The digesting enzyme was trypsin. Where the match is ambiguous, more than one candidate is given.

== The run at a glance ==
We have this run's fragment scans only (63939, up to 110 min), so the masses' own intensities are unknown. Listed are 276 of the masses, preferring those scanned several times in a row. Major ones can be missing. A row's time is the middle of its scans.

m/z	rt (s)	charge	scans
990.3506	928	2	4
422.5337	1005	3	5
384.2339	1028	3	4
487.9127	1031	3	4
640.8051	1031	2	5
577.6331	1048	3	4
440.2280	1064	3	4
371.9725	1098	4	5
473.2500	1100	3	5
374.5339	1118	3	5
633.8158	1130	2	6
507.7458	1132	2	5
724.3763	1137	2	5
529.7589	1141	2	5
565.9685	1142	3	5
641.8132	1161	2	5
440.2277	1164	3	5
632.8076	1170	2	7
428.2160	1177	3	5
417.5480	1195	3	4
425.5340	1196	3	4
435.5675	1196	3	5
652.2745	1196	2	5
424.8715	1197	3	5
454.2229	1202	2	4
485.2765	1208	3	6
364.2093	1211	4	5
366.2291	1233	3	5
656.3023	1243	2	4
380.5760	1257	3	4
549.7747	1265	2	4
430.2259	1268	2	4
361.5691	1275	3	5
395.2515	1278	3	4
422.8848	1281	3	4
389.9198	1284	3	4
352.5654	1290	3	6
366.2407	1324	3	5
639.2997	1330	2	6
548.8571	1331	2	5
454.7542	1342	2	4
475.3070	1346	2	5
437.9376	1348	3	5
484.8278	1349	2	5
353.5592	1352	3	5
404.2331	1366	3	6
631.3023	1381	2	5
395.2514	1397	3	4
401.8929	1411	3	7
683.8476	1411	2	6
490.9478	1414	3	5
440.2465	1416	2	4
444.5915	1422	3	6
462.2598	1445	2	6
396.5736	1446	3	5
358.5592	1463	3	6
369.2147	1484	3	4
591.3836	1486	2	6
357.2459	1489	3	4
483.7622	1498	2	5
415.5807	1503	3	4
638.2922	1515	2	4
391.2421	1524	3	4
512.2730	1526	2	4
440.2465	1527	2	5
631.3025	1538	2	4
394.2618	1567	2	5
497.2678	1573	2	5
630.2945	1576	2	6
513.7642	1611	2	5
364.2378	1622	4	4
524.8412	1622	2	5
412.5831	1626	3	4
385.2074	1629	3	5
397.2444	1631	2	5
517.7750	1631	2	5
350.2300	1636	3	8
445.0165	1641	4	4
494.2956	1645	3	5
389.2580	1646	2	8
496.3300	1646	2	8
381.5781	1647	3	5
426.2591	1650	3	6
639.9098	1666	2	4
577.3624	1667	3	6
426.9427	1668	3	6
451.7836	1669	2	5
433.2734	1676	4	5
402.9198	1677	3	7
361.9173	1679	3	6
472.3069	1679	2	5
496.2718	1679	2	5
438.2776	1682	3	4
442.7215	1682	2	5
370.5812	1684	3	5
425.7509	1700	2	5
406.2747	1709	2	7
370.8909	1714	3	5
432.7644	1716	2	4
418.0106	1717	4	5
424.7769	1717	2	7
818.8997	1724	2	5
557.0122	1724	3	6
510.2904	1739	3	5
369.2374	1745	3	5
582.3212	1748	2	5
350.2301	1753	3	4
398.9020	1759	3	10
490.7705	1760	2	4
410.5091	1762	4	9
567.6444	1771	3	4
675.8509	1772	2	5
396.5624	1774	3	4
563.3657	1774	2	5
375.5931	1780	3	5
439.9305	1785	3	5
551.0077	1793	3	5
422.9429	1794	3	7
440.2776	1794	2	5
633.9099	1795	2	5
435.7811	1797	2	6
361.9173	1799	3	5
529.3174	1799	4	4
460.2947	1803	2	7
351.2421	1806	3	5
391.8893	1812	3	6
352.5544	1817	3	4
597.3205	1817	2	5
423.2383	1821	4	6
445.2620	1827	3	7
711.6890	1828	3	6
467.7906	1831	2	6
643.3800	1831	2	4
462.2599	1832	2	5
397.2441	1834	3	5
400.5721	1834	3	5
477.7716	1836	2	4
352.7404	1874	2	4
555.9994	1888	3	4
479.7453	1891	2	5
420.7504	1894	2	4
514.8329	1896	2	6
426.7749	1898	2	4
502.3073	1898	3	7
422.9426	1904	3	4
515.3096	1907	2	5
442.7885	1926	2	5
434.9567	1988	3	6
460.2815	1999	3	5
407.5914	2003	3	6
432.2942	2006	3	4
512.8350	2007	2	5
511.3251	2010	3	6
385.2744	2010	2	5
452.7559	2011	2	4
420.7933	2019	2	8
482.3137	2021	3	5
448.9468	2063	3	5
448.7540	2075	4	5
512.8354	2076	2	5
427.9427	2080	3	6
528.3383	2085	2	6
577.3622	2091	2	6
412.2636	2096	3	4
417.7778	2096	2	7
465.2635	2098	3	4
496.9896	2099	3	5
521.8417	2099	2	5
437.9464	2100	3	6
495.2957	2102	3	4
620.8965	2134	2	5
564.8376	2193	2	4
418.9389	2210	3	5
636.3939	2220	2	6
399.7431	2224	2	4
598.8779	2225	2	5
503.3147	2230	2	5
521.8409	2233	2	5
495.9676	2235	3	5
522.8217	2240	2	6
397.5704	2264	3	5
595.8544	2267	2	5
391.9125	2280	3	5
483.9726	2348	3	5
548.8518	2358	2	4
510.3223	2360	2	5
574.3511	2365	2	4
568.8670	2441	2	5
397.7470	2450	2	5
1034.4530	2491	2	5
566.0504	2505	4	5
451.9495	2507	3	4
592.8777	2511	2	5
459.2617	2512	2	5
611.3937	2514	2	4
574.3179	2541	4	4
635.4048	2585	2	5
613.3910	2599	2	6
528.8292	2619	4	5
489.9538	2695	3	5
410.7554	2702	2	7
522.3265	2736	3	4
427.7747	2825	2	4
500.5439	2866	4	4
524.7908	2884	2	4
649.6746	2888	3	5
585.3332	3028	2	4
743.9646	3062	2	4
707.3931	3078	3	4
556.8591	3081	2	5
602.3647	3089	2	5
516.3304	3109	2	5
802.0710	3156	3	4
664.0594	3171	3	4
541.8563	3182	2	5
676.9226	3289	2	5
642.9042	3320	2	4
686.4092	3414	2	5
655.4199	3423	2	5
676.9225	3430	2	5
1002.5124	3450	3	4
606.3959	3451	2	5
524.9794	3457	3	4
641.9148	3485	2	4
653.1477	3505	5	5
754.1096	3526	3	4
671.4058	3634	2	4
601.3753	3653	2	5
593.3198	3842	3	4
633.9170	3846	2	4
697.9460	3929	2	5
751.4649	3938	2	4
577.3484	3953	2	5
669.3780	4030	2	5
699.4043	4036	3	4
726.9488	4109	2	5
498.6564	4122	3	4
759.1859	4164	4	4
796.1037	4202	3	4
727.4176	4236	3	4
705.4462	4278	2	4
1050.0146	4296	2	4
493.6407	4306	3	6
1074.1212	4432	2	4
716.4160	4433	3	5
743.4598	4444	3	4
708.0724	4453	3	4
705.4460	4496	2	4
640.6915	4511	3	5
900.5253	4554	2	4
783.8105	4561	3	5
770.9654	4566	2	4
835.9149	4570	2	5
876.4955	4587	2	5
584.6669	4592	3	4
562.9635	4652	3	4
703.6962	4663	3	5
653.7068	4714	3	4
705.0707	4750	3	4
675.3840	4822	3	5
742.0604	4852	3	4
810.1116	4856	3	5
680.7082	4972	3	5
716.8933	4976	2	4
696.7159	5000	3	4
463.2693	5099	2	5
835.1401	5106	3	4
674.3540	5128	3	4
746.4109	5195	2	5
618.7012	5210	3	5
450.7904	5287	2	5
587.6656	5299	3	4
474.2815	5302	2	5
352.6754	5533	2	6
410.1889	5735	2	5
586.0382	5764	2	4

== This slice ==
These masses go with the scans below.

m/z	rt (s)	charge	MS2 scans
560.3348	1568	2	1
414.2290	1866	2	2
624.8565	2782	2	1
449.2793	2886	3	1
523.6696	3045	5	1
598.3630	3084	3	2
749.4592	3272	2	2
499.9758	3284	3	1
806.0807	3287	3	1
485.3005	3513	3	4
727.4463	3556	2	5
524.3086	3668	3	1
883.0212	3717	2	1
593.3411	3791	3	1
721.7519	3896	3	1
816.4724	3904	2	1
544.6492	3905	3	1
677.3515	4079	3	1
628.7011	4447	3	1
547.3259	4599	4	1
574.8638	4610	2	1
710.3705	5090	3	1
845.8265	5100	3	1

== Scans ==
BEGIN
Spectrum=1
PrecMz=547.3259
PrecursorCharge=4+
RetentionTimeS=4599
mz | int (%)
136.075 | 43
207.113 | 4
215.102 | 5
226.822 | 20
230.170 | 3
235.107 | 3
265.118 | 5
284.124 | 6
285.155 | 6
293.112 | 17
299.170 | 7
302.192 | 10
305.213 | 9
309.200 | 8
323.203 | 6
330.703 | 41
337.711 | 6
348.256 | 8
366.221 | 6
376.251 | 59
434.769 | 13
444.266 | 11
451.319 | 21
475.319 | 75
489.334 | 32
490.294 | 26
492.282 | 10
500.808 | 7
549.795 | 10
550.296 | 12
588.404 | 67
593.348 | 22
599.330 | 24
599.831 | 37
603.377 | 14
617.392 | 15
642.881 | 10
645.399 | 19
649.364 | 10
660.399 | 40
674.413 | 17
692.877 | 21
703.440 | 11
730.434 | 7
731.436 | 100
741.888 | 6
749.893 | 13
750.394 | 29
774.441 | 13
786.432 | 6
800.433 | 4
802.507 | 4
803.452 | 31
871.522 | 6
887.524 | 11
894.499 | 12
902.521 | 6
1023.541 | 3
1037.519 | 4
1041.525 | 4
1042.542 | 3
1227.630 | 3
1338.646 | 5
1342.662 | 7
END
Proposed peptide: [+304.2071]-ALQGEVVGQILEGHK[+304.2071] [0.99]
Annotated peaks: {"451.319": "y1", "645.399": "y3", "323.203": "y3++", "774.441": "y4", "887.524": "y5", "444.266": "y5++", "500.808": "y6++", "593.348": "y8++", "642.881": "y9++", "376.251": "b1", "489.334": "b2", "617.392": "b3", "674.413": "b4", "803.452": "b5", "902.521": "b6", "786.432": "b5-NH3", "348.256": "a1", "285.155": "internal-VGQ", "299.170": "internal-LQG", "305.213": "whole tag"}

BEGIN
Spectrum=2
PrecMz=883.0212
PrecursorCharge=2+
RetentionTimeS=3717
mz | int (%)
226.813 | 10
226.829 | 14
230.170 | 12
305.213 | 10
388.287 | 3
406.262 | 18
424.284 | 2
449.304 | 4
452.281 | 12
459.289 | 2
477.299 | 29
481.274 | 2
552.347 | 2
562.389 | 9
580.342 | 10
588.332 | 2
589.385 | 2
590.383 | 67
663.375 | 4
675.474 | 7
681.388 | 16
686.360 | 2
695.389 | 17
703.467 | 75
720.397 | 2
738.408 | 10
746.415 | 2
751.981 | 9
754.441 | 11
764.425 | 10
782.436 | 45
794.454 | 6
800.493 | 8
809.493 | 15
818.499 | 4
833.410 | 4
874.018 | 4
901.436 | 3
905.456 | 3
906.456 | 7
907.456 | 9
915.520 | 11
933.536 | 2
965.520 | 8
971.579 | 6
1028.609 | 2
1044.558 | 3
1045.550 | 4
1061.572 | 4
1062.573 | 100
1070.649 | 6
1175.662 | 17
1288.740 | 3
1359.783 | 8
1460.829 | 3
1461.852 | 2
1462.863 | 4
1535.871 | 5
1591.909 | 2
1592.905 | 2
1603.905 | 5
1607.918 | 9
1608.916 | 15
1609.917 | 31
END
Proposed peptide: [+304.2071]-TAIIPGNVK[+304.2071]DE [0.99]
Annotated peaks: {"695.389": "y3", "794.454": "y4", "965.520": "y6", "1062.573": "y7", "1175.662": "y8", "588.332": "y8++", "1288.740": "y9", "1359.783": "y10", "406.262": "b1", "477.299": "b2", "590.383": "b3", "703.467": "b4", "971.579": "b7", "1070.649": "b8", "751.981": "b9++", "809.493": "b10++", "1044.558": "y7-H2O", "1045.550": "y7-NH3", "459.289": "b2-H2O", "800.493": "b10-H2O++", "449.304": "a2", "562.389": "a3", "675.474": "a4", "874.018": "parent-H2O++", "915.520": "internal-PGNVK[+304.2071]D", "305.213": "whole tag"}

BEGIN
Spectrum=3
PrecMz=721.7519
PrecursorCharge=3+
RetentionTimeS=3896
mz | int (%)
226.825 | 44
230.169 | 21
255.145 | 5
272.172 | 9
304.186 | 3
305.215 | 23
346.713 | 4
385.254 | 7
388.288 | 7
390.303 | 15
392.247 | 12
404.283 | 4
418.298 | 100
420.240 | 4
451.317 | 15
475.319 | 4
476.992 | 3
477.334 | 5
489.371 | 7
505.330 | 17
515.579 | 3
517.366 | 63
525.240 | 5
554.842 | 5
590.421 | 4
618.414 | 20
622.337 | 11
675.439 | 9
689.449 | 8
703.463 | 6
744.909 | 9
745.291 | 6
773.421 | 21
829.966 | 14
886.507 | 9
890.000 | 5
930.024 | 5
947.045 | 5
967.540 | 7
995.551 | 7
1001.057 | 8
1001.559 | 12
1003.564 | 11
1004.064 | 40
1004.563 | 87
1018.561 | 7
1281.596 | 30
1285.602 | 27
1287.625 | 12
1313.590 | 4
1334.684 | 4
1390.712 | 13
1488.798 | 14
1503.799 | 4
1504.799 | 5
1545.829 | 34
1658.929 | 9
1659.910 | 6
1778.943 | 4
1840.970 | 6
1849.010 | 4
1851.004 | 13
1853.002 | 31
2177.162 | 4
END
Proposed peptide: [+304.2071]-SLIGPD[-18.0106]GEQYK[+304.2071]LPR [0.60] or [+304.2071]-SLIGPDGE[-18.0106]QYK[+304.2071]LPR [0.25]
Positional isomers that this scan does not fully resolve.
Annotated peaks, taking the likeliest candidate: {"272.172": "y2", "385.254": "y3", "554.842": "y6++", "1488.798": "y10", "744.909": "y10++", "1545.829": "y11", "773.421": "y11++", "1658.929": "y12", "829.966": "y12++", "886.507": "y13++", "392.247": "b1", "505.330": "b2", "618.414": "b3", "675.439": "b4", "890.000": "b11++", "255.145": "y2-NH3", "477.334": "a2", "590.421": "a3", "305.215": "whole tag"}

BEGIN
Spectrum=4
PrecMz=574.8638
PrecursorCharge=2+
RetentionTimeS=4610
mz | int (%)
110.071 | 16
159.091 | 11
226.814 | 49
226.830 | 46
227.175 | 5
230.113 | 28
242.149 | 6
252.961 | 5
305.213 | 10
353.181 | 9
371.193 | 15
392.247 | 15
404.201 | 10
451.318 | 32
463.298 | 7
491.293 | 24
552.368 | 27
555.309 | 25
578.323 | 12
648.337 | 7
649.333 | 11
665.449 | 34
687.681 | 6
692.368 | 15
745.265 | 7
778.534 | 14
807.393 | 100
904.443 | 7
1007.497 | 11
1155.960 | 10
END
Proposed peptide: [+42.0106]-VTQILTK[+304.2071] [0.98]
Annotated peaks: {"451.318": "y1", "552.368": "y2", "665.449": "y3", "778.534": "y4", "371.193": "b3", "353.181": "b3-H2O", "305.213": "whole tag"}

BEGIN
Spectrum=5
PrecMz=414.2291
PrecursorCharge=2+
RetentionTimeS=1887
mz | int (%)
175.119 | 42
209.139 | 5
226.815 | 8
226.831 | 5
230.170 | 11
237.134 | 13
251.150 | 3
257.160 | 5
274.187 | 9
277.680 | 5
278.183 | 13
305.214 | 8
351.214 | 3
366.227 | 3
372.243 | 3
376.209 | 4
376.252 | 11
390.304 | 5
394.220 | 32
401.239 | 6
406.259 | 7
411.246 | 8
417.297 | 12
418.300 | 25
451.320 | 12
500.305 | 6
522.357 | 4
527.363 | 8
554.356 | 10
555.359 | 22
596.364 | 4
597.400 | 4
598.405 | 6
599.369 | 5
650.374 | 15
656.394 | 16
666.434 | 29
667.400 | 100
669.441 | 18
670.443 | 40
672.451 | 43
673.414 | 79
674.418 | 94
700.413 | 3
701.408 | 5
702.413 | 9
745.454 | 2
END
Proposed peptide: no peptide assigned

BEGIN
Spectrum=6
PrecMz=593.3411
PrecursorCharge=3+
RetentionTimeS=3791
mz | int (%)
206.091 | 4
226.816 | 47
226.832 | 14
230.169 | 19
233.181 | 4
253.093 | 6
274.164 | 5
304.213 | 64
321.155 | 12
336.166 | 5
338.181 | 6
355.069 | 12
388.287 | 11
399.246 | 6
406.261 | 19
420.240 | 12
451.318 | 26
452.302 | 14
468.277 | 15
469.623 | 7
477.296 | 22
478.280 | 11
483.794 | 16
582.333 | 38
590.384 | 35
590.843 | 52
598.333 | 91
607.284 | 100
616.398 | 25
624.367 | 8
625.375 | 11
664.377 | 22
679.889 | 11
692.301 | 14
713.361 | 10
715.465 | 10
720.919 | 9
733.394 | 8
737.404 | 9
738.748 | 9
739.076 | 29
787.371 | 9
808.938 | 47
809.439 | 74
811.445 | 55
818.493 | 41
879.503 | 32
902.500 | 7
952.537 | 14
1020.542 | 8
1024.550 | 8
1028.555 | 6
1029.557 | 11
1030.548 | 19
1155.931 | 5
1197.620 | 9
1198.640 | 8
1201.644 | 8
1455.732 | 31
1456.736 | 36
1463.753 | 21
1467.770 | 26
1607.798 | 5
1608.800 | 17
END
Proposed peptide: [+304.2071]-DNK[+304.2071]VDFLYR [0.99]
Annotated peaks: {"338.181": "y2", "598.333": "y4", "713.361": "y5", "679.889": "y8++", "420.240": "b1", "483.794": "b3++", "590.843": "b5++", "664.377": "b6++", "720.919": "b7++", "321.155": "y2-NH3", "582.333": "b5-NH3++"}

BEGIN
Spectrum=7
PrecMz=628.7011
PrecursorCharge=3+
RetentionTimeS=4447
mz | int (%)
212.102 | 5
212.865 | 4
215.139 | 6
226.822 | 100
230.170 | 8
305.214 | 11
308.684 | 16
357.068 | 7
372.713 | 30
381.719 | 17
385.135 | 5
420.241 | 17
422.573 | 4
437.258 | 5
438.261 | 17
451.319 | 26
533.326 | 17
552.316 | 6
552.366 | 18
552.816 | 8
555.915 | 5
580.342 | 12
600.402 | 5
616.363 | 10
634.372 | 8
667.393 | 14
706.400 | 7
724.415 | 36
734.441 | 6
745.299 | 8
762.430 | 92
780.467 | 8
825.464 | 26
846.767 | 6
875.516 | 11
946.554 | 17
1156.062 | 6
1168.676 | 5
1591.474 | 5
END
Proposed peptide: [+304.2071]-N[+0.9840]LTQIALTGDTK[+304.2071] [0.99]
Annotated peaks: {"451.319": "y1", "552.366": "y2", "667.393": "y3", "724.415": "y4", "825.464": "y5", "420.241": "b1", "533.326": "b2", "634.372": "b3", "762.430": "b4", "875.516": "b5", "946.554": "b6", "706.400": "y4-H2O", "616.363": "b3-H2O", "734.441": "a4", "215.139": "internal-LT", "305.214": "whole tag"}

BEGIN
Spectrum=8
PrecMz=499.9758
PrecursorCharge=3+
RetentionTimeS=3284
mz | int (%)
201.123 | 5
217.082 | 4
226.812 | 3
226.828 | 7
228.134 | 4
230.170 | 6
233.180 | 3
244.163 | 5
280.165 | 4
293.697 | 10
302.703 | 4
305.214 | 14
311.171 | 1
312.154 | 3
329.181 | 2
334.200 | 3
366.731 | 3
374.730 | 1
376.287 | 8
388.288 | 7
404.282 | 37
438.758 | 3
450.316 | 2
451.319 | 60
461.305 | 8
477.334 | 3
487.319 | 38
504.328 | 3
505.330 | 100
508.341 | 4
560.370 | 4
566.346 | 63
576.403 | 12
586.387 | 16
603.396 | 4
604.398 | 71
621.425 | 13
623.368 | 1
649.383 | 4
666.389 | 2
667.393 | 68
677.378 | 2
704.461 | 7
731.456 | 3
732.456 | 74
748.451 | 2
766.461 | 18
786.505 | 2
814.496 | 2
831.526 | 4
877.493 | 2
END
Proposed peptide: [+304.2071]-VTVQVTDK[+304.2071] [0.99]
Annotated peaks: {"451.319": "y1", "566.346": "y2", "667.393": "y3", "334.200": "y3++", "766.461": "y4", "404.282": "b1", "505.330": "b2", "604.398": "b3", "732.456": "b4", "831.526": "b5", "649.383": "y3-H2O", "748.451": "y4-H2O", "374.730": "y4-H2O++", "877.493": "y5-NH3", "438.758": "y5-H2O++", "487.319": "b2-H2O", "586.387": "b3-H2O", "814.496": "b5-NH3", "376.287": "a1", "477.334": "a2", "576.403": "a3", "704.461": "a4", "201.123": "internal-TV", "217.082": "internal-TD", "228.134": "internal-VQ", "311.171": "internal-TVQ-H2O", "329.181": "internal-TVQ", "305.214": "whole tag"}

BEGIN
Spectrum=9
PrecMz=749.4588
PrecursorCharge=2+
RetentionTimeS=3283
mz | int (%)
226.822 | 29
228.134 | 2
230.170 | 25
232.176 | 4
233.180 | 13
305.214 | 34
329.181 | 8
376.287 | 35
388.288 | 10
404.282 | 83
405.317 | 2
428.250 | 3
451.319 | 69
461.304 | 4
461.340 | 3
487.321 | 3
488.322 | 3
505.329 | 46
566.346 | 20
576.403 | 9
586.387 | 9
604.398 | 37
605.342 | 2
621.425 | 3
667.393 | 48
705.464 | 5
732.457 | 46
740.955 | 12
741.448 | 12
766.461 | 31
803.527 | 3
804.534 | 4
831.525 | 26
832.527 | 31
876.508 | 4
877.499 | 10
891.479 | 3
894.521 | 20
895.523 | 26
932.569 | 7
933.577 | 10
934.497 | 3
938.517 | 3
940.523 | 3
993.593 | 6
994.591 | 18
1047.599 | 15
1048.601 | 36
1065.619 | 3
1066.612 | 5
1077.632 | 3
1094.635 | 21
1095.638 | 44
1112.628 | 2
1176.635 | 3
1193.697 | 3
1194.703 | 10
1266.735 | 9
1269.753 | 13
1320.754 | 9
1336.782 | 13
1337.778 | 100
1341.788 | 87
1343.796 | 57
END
The same neutral mass as scan 8, at another charge and at about the same time. The peaks in common include scan 8's b2, b3, b4, b5, y1, y2, y3 and y4.
Proposed peptide: [+304.2071]-VTVQVTDK[+304.2071] [0.99]
Annotated peaks: {"451.319": "y1", "566.346": "y2", "667.393": "y3", "766.461": "y4", "894.521": "y5", "993.593": "y6", "1094.635": "y7", "404.282": "b1", "505.329": "b2", "604.398": "b3", "732.457": "b4", "831.525": "b5", "932.569": "b6", "1047.599": "b7", "876.508": "y5-H2O", "877.499": "y5-NH3", "487.321": "b2-H2O", "586.387": "b3-H2O", "376.287": "a1", "576.403": "a3", "803.527": "a5", "228.134": "internal-VQ", "329.181": "internal-TVQ", "428.250": "internal-TVQV", "305.214": "whole tag"}

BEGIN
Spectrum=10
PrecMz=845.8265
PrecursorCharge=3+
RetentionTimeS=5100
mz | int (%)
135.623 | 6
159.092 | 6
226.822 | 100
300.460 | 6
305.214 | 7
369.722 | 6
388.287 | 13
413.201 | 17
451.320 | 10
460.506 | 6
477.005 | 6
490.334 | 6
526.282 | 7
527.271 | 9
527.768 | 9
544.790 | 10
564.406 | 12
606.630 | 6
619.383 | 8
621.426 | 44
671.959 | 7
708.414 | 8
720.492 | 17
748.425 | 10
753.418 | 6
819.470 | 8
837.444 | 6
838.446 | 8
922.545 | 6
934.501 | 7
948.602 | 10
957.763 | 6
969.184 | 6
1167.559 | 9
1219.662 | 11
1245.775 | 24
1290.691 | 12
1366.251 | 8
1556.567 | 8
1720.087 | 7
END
Proposed peptide: WK[+304.2071]EGEATLAPSLDLVGK[+304.2071]I [0.99]
Annotated peaks: {"564.406": "y2", "621.426": "y3", "720.492": "y4", "948.602": "y6", "1245.775": "y9", "619.383": "b2", "748.425": "b3", "934.501": "b5", "1219.662": "b8", "1290.691": "b9", "544.790": "b7-H2O++", "413.201": "internal-PSLD", "526.282": "internal-PSLDL", "159.092": "Imm-W", "305.214": "whole tag"}

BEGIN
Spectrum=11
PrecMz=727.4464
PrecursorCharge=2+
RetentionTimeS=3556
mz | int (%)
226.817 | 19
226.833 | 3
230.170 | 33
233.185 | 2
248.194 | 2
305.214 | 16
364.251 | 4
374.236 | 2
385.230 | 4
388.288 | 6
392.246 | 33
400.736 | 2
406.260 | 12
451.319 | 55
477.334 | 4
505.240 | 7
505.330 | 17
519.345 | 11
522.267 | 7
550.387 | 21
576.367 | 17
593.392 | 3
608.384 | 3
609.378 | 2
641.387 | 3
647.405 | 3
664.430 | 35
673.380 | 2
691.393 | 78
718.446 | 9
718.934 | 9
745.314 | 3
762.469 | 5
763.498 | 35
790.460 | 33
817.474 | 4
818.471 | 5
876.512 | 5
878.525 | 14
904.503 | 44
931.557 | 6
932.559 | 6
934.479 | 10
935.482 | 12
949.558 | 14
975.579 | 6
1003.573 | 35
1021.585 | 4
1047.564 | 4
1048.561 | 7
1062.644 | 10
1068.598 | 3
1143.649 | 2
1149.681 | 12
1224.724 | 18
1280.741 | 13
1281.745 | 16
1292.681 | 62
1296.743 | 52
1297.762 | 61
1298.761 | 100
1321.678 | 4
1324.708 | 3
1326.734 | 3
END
Proposed peptide: [+304.2071]-SLADVNVK[+304.2071] [0.99]
Annotated peaks: {"451.319": "y1", "550.387": "y2", "664.430": "y3", "763.498": "y4", "878.525": "y5", "949.558": "y6", "1062.644": "y7", "392.246": "b1", "505.330": "b2", "576.367": "b3", "691.393": "b4", "790.460": "b5", "904.503": "b6", "1003.573": "b7", "647.405": "y3-NH3", "931.557": "y6-H2O", "673.380": "b4-H2O", "364.251": "a1", "477.334": "a2", "762.469": "a5", "876.512": "a6", "975.579": "a7", "718.446": "parent-H2O++", "718.934": "parent-NH3++", "305.214": "whole tag", "932.559": "y6-H2O isotope"}

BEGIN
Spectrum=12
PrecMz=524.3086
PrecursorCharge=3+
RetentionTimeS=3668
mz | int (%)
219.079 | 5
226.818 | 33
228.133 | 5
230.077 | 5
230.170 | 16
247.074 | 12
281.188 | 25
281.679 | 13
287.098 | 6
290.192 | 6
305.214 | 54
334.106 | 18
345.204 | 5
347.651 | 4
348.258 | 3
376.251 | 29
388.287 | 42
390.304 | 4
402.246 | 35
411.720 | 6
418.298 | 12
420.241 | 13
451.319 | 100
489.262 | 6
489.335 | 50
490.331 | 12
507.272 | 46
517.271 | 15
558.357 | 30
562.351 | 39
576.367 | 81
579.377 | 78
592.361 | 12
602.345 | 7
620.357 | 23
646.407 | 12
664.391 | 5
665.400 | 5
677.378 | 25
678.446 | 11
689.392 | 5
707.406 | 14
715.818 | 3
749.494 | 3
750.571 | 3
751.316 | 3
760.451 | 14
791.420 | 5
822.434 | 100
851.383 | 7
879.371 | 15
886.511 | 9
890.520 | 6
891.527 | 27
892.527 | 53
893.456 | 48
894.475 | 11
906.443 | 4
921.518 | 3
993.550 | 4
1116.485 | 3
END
Proposed peptide: [+304.2071]-ALSMDAVQK[+304.2071] [0.99]
Annotated peaks: {"451.319": "y1", "579.377": "y2", "290.192": "y2++", "678.446": "y3", "376.251": "b1", "489.335": "b2", "576.367": "b3", "707.406": "b4", "822.434": "b5", "562.351": "y2-NH3", "281.679": "y2-NH3++", "558.357": "b3-H2O", "689.392": "b4-H2O", "348.258": "a1", "219.079": "internal-SM", "228.133": "internal-VQ", "247.074": "internal-MD", "334.106": "internal-SMD", "305.214": "whole tag"}

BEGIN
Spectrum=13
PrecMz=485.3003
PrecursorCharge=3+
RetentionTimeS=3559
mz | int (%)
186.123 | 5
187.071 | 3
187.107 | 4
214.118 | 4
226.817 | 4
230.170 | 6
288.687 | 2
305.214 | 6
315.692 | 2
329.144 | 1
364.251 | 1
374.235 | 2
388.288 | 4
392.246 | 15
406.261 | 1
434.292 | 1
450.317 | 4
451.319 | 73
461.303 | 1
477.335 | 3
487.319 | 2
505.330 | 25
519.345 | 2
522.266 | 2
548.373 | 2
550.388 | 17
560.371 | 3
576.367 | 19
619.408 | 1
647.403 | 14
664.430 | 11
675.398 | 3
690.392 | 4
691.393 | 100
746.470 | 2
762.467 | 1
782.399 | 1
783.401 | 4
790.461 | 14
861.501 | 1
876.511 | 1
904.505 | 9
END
Same neutral mass as scan 11, in a different charge state and at about the same time. Shared peaks include that scan's b2, b3, b4, b5, b6, y1, y2 and y3.
Proposed peptide: [+304.2071]-SLADVNVK[+304.2071] [0.99]
Annotated peaks: {"451.319": "y1", "550.388": "y2", "664.430": "y3", "392.246": "b1", "505.330": "b2", "576.367": "b3", "691.393": "b4", "790.461": "b5", "904.505": "b6", "434.292": "y1-NH3", "647.403": "y3-NH3", "746.470": "y4-NH3", "861.501": "y5-NH3", "487.319": "b2-H2O", "364.251": "a1", "477.335": "a2", "548.373": "a3", "762.467": "a5", "876.511": "a6", "186.123": "internal-VN-CO", "187.071": "internal-AD", "214.118": "internal-VN", "329.144": "internal-DVN", "305.214": "whole tag"}

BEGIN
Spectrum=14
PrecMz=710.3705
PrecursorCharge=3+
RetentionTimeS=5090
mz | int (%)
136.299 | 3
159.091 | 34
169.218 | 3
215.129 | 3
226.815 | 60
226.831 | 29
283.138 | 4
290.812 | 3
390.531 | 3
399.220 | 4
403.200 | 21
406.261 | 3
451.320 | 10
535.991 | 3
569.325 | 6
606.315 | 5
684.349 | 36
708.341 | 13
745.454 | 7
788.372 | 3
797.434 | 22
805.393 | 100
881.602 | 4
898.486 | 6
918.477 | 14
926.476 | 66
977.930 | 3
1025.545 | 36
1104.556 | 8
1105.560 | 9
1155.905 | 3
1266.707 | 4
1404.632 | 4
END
Proposed peptide: [+304.2071]-TYDLEVWLPGQNAYR [0.99]
Annotated peaks: {"708.341": "y6", "805.393": "y7", "403.200": "y7++", "918.477": "y8", "1104.556": "y9", "406.261": "b1", "569.325": "b2", "684.349": "b3", "797.434": "b4", "926.476": "b5", "1025.545": "b6", "788.372": "y7-NH3", "898.486": "a5", "283.138": "internal-PGQ", "159.091": "Imm-W", "1105.560": "y9 isotope"}

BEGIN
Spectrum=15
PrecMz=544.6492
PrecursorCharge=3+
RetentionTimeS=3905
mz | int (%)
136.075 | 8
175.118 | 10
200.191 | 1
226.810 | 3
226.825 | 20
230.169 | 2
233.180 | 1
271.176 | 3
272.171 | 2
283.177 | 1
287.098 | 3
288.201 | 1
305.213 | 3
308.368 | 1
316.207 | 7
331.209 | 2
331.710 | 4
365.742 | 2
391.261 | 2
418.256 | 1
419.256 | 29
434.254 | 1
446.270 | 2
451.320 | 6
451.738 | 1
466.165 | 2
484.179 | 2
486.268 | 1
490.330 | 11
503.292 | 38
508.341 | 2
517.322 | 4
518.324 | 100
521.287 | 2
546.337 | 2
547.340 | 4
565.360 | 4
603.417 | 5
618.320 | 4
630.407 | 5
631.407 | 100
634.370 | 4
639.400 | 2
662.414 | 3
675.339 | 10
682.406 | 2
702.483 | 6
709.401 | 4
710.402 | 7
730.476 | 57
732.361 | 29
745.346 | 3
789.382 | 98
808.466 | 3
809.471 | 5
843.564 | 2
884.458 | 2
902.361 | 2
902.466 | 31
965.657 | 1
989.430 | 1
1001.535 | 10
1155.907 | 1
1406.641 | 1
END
Proposed peptide: [+304.2071]-NVLVIGGGDGGTIR [0.99]
Annotated peaks: {"175.118": "y1", "288.201": "y2", "446.270": "y4", "503.292": "y5", "618.320": "y6", "675.339": "y7", "732.361": "y8", "789.382": "y9", "902.466": "y10", "451.738": "y10++", "1001.535": "y11", "419.256": "b1", "518.324": "b2", "631.407": "b3", "730.476": "b4", "843.564": "b5", "271.176": "y2-NH3", "486.268": "y5-NH3", "884.458": "y10-H2O", "391.261": "a1", "490.330": "a2", "603.417": "a3", "702.483": "a4", "287.098": "internal-GGGD", "305.213": "whole tag"}

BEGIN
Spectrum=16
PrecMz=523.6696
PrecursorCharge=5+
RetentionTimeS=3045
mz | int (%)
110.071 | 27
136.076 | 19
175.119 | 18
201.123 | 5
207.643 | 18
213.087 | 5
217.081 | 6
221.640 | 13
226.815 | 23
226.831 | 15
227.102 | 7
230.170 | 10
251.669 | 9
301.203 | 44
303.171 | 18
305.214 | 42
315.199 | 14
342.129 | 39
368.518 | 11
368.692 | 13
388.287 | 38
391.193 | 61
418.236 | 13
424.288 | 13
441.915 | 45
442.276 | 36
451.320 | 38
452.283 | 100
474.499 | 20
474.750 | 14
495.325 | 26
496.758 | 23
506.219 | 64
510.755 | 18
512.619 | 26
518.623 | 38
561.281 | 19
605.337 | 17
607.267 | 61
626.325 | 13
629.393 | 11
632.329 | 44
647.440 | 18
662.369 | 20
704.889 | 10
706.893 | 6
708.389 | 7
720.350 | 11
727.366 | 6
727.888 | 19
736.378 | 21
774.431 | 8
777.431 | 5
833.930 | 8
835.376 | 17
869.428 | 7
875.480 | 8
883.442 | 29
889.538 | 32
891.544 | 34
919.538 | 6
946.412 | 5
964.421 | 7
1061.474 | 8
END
Proposed peptide: [+304.2071]-HYMFHTK[+304.2071]PEDLTDSER [0.99]
Annotated peaks: {"175.119": "y1", "391.193": "y3", "506.219": "y4", "607.267": "y5", "720.350": "y6", "835.376": "y7", "964.421": "y8", "1061.474": "y9", "442.276": "b1", "221.640": "b1++", "605.337": "b2", "303.171": "b2++", "736.378": "b3", "368.692": "b3++", "883.442": "b4", "510.755": "b5++", "561.281": "b6++", "777.431": "b7++", "518.623": "b7+++", "632.329": "b10+++", "946.412": "y8-H2O", "217.081": "internal-TD", "227.102": "internal-PE", "342.129": "internal-PED", "774.431": "internal-K[+304.2071]PED", "110.071": "Imm-H", "136.076": "Imm-Y", "305.214": "whole tag"}

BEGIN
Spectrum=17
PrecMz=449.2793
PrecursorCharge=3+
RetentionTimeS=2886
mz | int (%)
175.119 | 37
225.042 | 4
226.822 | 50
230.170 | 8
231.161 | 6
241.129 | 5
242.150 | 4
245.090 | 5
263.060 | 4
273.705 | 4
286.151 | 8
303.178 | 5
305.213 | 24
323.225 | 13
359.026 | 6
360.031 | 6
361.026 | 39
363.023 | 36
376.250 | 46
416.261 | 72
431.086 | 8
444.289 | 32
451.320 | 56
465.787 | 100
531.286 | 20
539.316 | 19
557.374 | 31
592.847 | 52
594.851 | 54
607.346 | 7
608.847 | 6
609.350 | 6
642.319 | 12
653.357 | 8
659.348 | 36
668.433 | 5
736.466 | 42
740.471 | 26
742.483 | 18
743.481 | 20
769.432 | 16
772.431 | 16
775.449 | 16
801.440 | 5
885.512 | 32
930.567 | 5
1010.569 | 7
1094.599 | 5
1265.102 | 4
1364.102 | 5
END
Proposed peptide: [+304.2071]-RLIQDIQR [0.99]
Annotated peaks: {"175.119": "y1", "303.178": "y2", "416.261": "y3", "531.286": "y4", "659.348": "y5", "772.431": "y6", "885.512": "y7", "231.161": "b1++", "930.567": "b5", "465.787": "b5++", "286.151": "y2-NH3", "642.319": "y5-NH3", "557.374": "b2-NH3", "305.213": "whole tag"}

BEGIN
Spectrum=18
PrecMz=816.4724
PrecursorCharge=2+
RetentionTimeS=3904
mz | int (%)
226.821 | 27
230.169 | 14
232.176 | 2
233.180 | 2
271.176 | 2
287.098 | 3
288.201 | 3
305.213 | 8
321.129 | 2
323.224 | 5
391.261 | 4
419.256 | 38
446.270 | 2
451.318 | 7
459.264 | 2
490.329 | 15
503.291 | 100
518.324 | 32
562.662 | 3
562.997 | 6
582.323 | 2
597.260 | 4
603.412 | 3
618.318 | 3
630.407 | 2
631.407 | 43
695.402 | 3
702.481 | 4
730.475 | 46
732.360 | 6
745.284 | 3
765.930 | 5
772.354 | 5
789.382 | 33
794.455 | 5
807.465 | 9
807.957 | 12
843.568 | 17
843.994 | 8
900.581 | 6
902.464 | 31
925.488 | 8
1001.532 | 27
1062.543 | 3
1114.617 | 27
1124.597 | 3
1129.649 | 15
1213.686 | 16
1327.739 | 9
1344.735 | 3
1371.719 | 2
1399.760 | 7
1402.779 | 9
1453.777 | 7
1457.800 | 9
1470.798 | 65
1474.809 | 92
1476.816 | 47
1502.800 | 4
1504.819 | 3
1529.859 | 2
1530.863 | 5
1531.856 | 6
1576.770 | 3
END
The same neutral mass as scan 15, at another charge and at about the same time. Shared peaks include scan 15's y2, y4, y5, y6, y8, y9, y10 and y11.
Proposed peptide: [+304.2071]-NVLVIGGGDGGTIR [0.99]
Annotated peaks: {"288.201": "y2", "446.270": "y4", "503.291": "y5", "618.318": "y6", "732.360": "y8", "789.382": "y9", "902.464": "y10", "1001.532": "y11", "1114.617": "y12", "1213.686": "y13", "419.256": "b1", "518.324": "b2", "631.407": "b3", "730.475": "b4", "900.581": "b6", "1129.649": "b9", "1344.735": "b12", "271.176": "y2-NH3", "772.354": "y9-NH3", "391.261": "a1", "490.329": "a2", "603.412": "a3", "702.481": "a4", "807.465": "parent-H2O++", "807.957": "parent-NH3++", "287.098": "internal-GGGD", "305.213": "whole tag"}

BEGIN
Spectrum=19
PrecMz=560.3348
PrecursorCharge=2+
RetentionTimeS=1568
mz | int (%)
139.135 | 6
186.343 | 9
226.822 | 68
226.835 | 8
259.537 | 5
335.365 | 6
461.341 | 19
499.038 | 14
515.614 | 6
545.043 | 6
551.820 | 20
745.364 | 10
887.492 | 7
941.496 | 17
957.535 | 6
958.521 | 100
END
Proposed peptide: none found

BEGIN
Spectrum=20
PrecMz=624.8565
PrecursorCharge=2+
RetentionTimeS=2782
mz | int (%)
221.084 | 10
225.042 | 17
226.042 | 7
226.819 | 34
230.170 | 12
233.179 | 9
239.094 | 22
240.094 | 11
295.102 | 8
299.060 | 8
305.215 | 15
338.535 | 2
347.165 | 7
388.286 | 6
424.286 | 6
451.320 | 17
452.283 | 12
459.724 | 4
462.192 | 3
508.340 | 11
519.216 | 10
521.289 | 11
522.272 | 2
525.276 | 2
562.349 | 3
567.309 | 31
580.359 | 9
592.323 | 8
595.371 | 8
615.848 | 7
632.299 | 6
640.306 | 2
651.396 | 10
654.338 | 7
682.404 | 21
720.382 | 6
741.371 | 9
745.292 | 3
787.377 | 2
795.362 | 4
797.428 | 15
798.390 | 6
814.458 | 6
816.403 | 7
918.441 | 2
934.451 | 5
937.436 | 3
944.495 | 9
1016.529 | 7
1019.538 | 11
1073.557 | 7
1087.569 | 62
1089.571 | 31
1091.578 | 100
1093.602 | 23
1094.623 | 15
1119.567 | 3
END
Proposed peptide: no reliable match

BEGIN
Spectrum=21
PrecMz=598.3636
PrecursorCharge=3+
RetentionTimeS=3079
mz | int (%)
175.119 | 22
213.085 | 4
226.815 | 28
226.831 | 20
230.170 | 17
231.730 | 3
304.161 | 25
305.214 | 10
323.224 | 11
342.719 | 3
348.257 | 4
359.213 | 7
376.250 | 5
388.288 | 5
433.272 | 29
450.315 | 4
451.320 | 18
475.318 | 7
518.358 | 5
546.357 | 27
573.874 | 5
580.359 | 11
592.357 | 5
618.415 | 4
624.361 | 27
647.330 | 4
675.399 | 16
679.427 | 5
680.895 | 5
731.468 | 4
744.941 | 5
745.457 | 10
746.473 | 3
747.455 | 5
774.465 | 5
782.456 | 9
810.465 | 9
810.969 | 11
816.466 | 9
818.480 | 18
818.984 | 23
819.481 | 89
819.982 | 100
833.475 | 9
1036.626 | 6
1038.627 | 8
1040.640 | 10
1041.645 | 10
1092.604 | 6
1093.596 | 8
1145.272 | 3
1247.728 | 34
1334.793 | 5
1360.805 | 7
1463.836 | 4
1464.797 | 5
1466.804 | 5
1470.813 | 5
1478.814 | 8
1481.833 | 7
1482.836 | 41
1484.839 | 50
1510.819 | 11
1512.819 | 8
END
Proposed peptide: [+304.2071]-QIPAK[+304.2071]TLEER [0.65]
Annotated peaks: {"175.119": "y1", "304.161": "y2", "647.330": "y5", "1247.728": "y8", "624.361": "y8++", "1360.805": "y9", "433.272": "b1", "546.357": "b2", "573.874": "b5++", "745.457": "b8++", "518.358": "a2", "592.357": "parent-H2O+++", "305.214": "whole tag"}

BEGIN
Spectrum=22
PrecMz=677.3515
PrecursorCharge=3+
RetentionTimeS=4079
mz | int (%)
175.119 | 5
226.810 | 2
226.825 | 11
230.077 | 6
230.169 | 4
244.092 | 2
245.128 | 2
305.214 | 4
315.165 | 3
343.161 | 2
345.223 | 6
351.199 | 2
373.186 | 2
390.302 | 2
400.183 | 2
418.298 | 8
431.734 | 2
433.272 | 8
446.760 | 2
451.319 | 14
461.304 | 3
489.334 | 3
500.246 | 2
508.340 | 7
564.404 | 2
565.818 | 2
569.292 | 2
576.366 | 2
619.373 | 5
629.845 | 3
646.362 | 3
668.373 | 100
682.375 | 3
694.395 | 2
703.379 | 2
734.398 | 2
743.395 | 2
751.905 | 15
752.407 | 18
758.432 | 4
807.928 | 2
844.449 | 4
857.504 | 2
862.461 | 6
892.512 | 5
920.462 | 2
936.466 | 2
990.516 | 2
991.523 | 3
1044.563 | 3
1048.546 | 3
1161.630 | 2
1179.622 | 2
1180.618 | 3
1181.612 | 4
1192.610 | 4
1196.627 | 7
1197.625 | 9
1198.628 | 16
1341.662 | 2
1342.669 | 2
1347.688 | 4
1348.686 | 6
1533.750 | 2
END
Proposed peptide: GGDLGQPFQFK[+304.2071]NFRD [0.90]
Annotated peaks: {"565.818": "y6++", "629.845": "y7++", "703.379": "y8++", "751.905": "y9++", "844.449": "y11++", "230.077": "b3", "343.161": "b4", "400.183": "b5", "743.395": "y9-NH3++", "315.165": "a4", "305.214": "whole tag", "752.407": "y9++ isotope"}

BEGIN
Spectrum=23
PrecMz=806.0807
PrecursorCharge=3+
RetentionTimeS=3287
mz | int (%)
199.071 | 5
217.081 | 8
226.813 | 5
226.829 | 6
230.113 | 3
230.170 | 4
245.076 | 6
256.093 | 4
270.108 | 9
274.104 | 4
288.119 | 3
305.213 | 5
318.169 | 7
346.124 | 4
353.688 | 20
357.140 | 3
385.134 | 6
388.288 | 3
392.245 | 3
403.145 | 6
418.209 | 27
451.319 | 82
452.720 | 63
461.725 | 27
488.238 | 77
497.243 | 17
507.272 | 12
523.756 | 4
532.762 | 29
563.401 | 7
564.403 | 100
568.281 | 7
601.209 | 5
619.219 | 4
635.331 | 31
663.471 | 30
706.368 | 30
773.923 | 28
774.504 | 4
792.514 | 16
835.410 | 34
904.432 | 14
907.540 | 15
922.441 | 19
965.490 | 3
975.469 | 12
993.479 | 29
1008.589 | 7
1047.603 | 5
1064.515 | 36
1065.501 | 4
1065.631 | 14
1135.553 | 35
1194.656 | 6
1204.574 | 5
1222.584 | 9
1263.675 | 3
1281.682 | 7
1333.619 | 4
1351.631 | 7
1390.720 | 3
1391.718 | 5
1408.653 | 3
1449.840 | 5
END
Proposed peptide: [+304.2071]-SDQAESAAASEGTDEVLK[+304.2071] [0.99]
Annotated peaks: {"451.319": "y1", "564.403": "y2", "663.471": "y3", "792.514": "y4", "907.540": "y5", "1008.589": "y6", "1194.656": "y8", "1281.682": "y9", "392.245": "b1", "507.272": "b2", "635.331": "b3", "706.368": "b4", "835.410": "b5", "922.441": "b6", "993.479": "b7", "1064.515": "b8", "1135.553": "b9", "1222.584": "b10", "1351.631": "b11", "1408.653": "b12", "774.504": "y4-H2O", "1047.603": "y7-H2O", "1263.675": "y9-H2O", "904.432": "b6-H2O", "975.469": "b7-H2O", "1204.574": "b10-H2O", "1333.619": "b11-H2O", "965.490": "a7", "199.071": "internal-ES-H2O", "217.081": "internal-ES", "230.113": "internal-SAA", "245.076": "internal-DE", "256.093": "internal-SEG-H2O", "270.108": "internal-AES-H2O", "274.104": "internal-SEG", "288.119": "internal-AES", "346.124": "internal-TDE", "403.145": "internal-EGTD", "305.213": "whole tag"}

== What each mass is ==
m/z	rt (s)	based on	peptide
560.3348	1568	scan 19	unlabelled
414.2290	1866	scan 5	unlabelled
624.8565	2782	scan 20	unlabelled
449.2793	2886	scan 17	[+304.2071]-RLIQDIQR
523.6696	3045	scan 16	[+304.2071]-HYMFHTK[+304.2071]PEDLTDSER
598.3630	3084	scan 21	[+304.2071]-QIPAK[+304.2071]TLEER (uncertain)
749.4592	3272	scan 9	[+304.2071]-VTVQVTDK[+304.2071]
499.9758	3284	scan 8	[+304.2071]-VTVQVTDK[+304.2071]
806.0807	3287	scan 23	[+304.2071]-SDQAESAAASEGTDEVLK[+304.2071]
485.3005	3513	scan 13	[+304.2071]-SLADVNVK[+304.2071]
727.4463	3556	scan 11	[+304.2071]-SLADVNVK[+304.2071]
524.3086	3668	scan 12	[+304.2071]-ALSMDAVQK[+304.2071]
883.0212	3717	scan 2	[+304.2071]-TAIIPGNVK[+304.2071]DE
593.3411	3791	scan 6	[+304.2071]-DNK[+304.2071]VDFLYR
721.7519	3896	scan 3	[+304.2071]-SLIGPD[-18.0106]GEQYK[+304.2071]LPR (site uncertain)
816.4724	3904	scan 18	[+304.2071]-NVLVIGGGDGGTIR
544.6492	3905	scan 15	[+304.2071]-NVLVIGGGDGGTIR
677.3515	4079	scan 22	GGDLGQPFQFK[+304.2071]NFRD
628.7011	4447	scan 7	[+304.2071]-N[+0.9840]LTQIALTGDTK[+304.2071]
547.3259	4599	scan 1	[+304.2071]-ALQGEVVGQILEGHK[+304.2071]
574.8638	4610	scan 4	[+42.0106]-VTQILTK[+304.2071]
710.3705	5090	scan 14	[+304.2071]-TYDLEVWLPGQNAYR
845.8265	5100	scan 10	WK[+304.2071]EGEATLAPSLDLVGK[+304.2071]I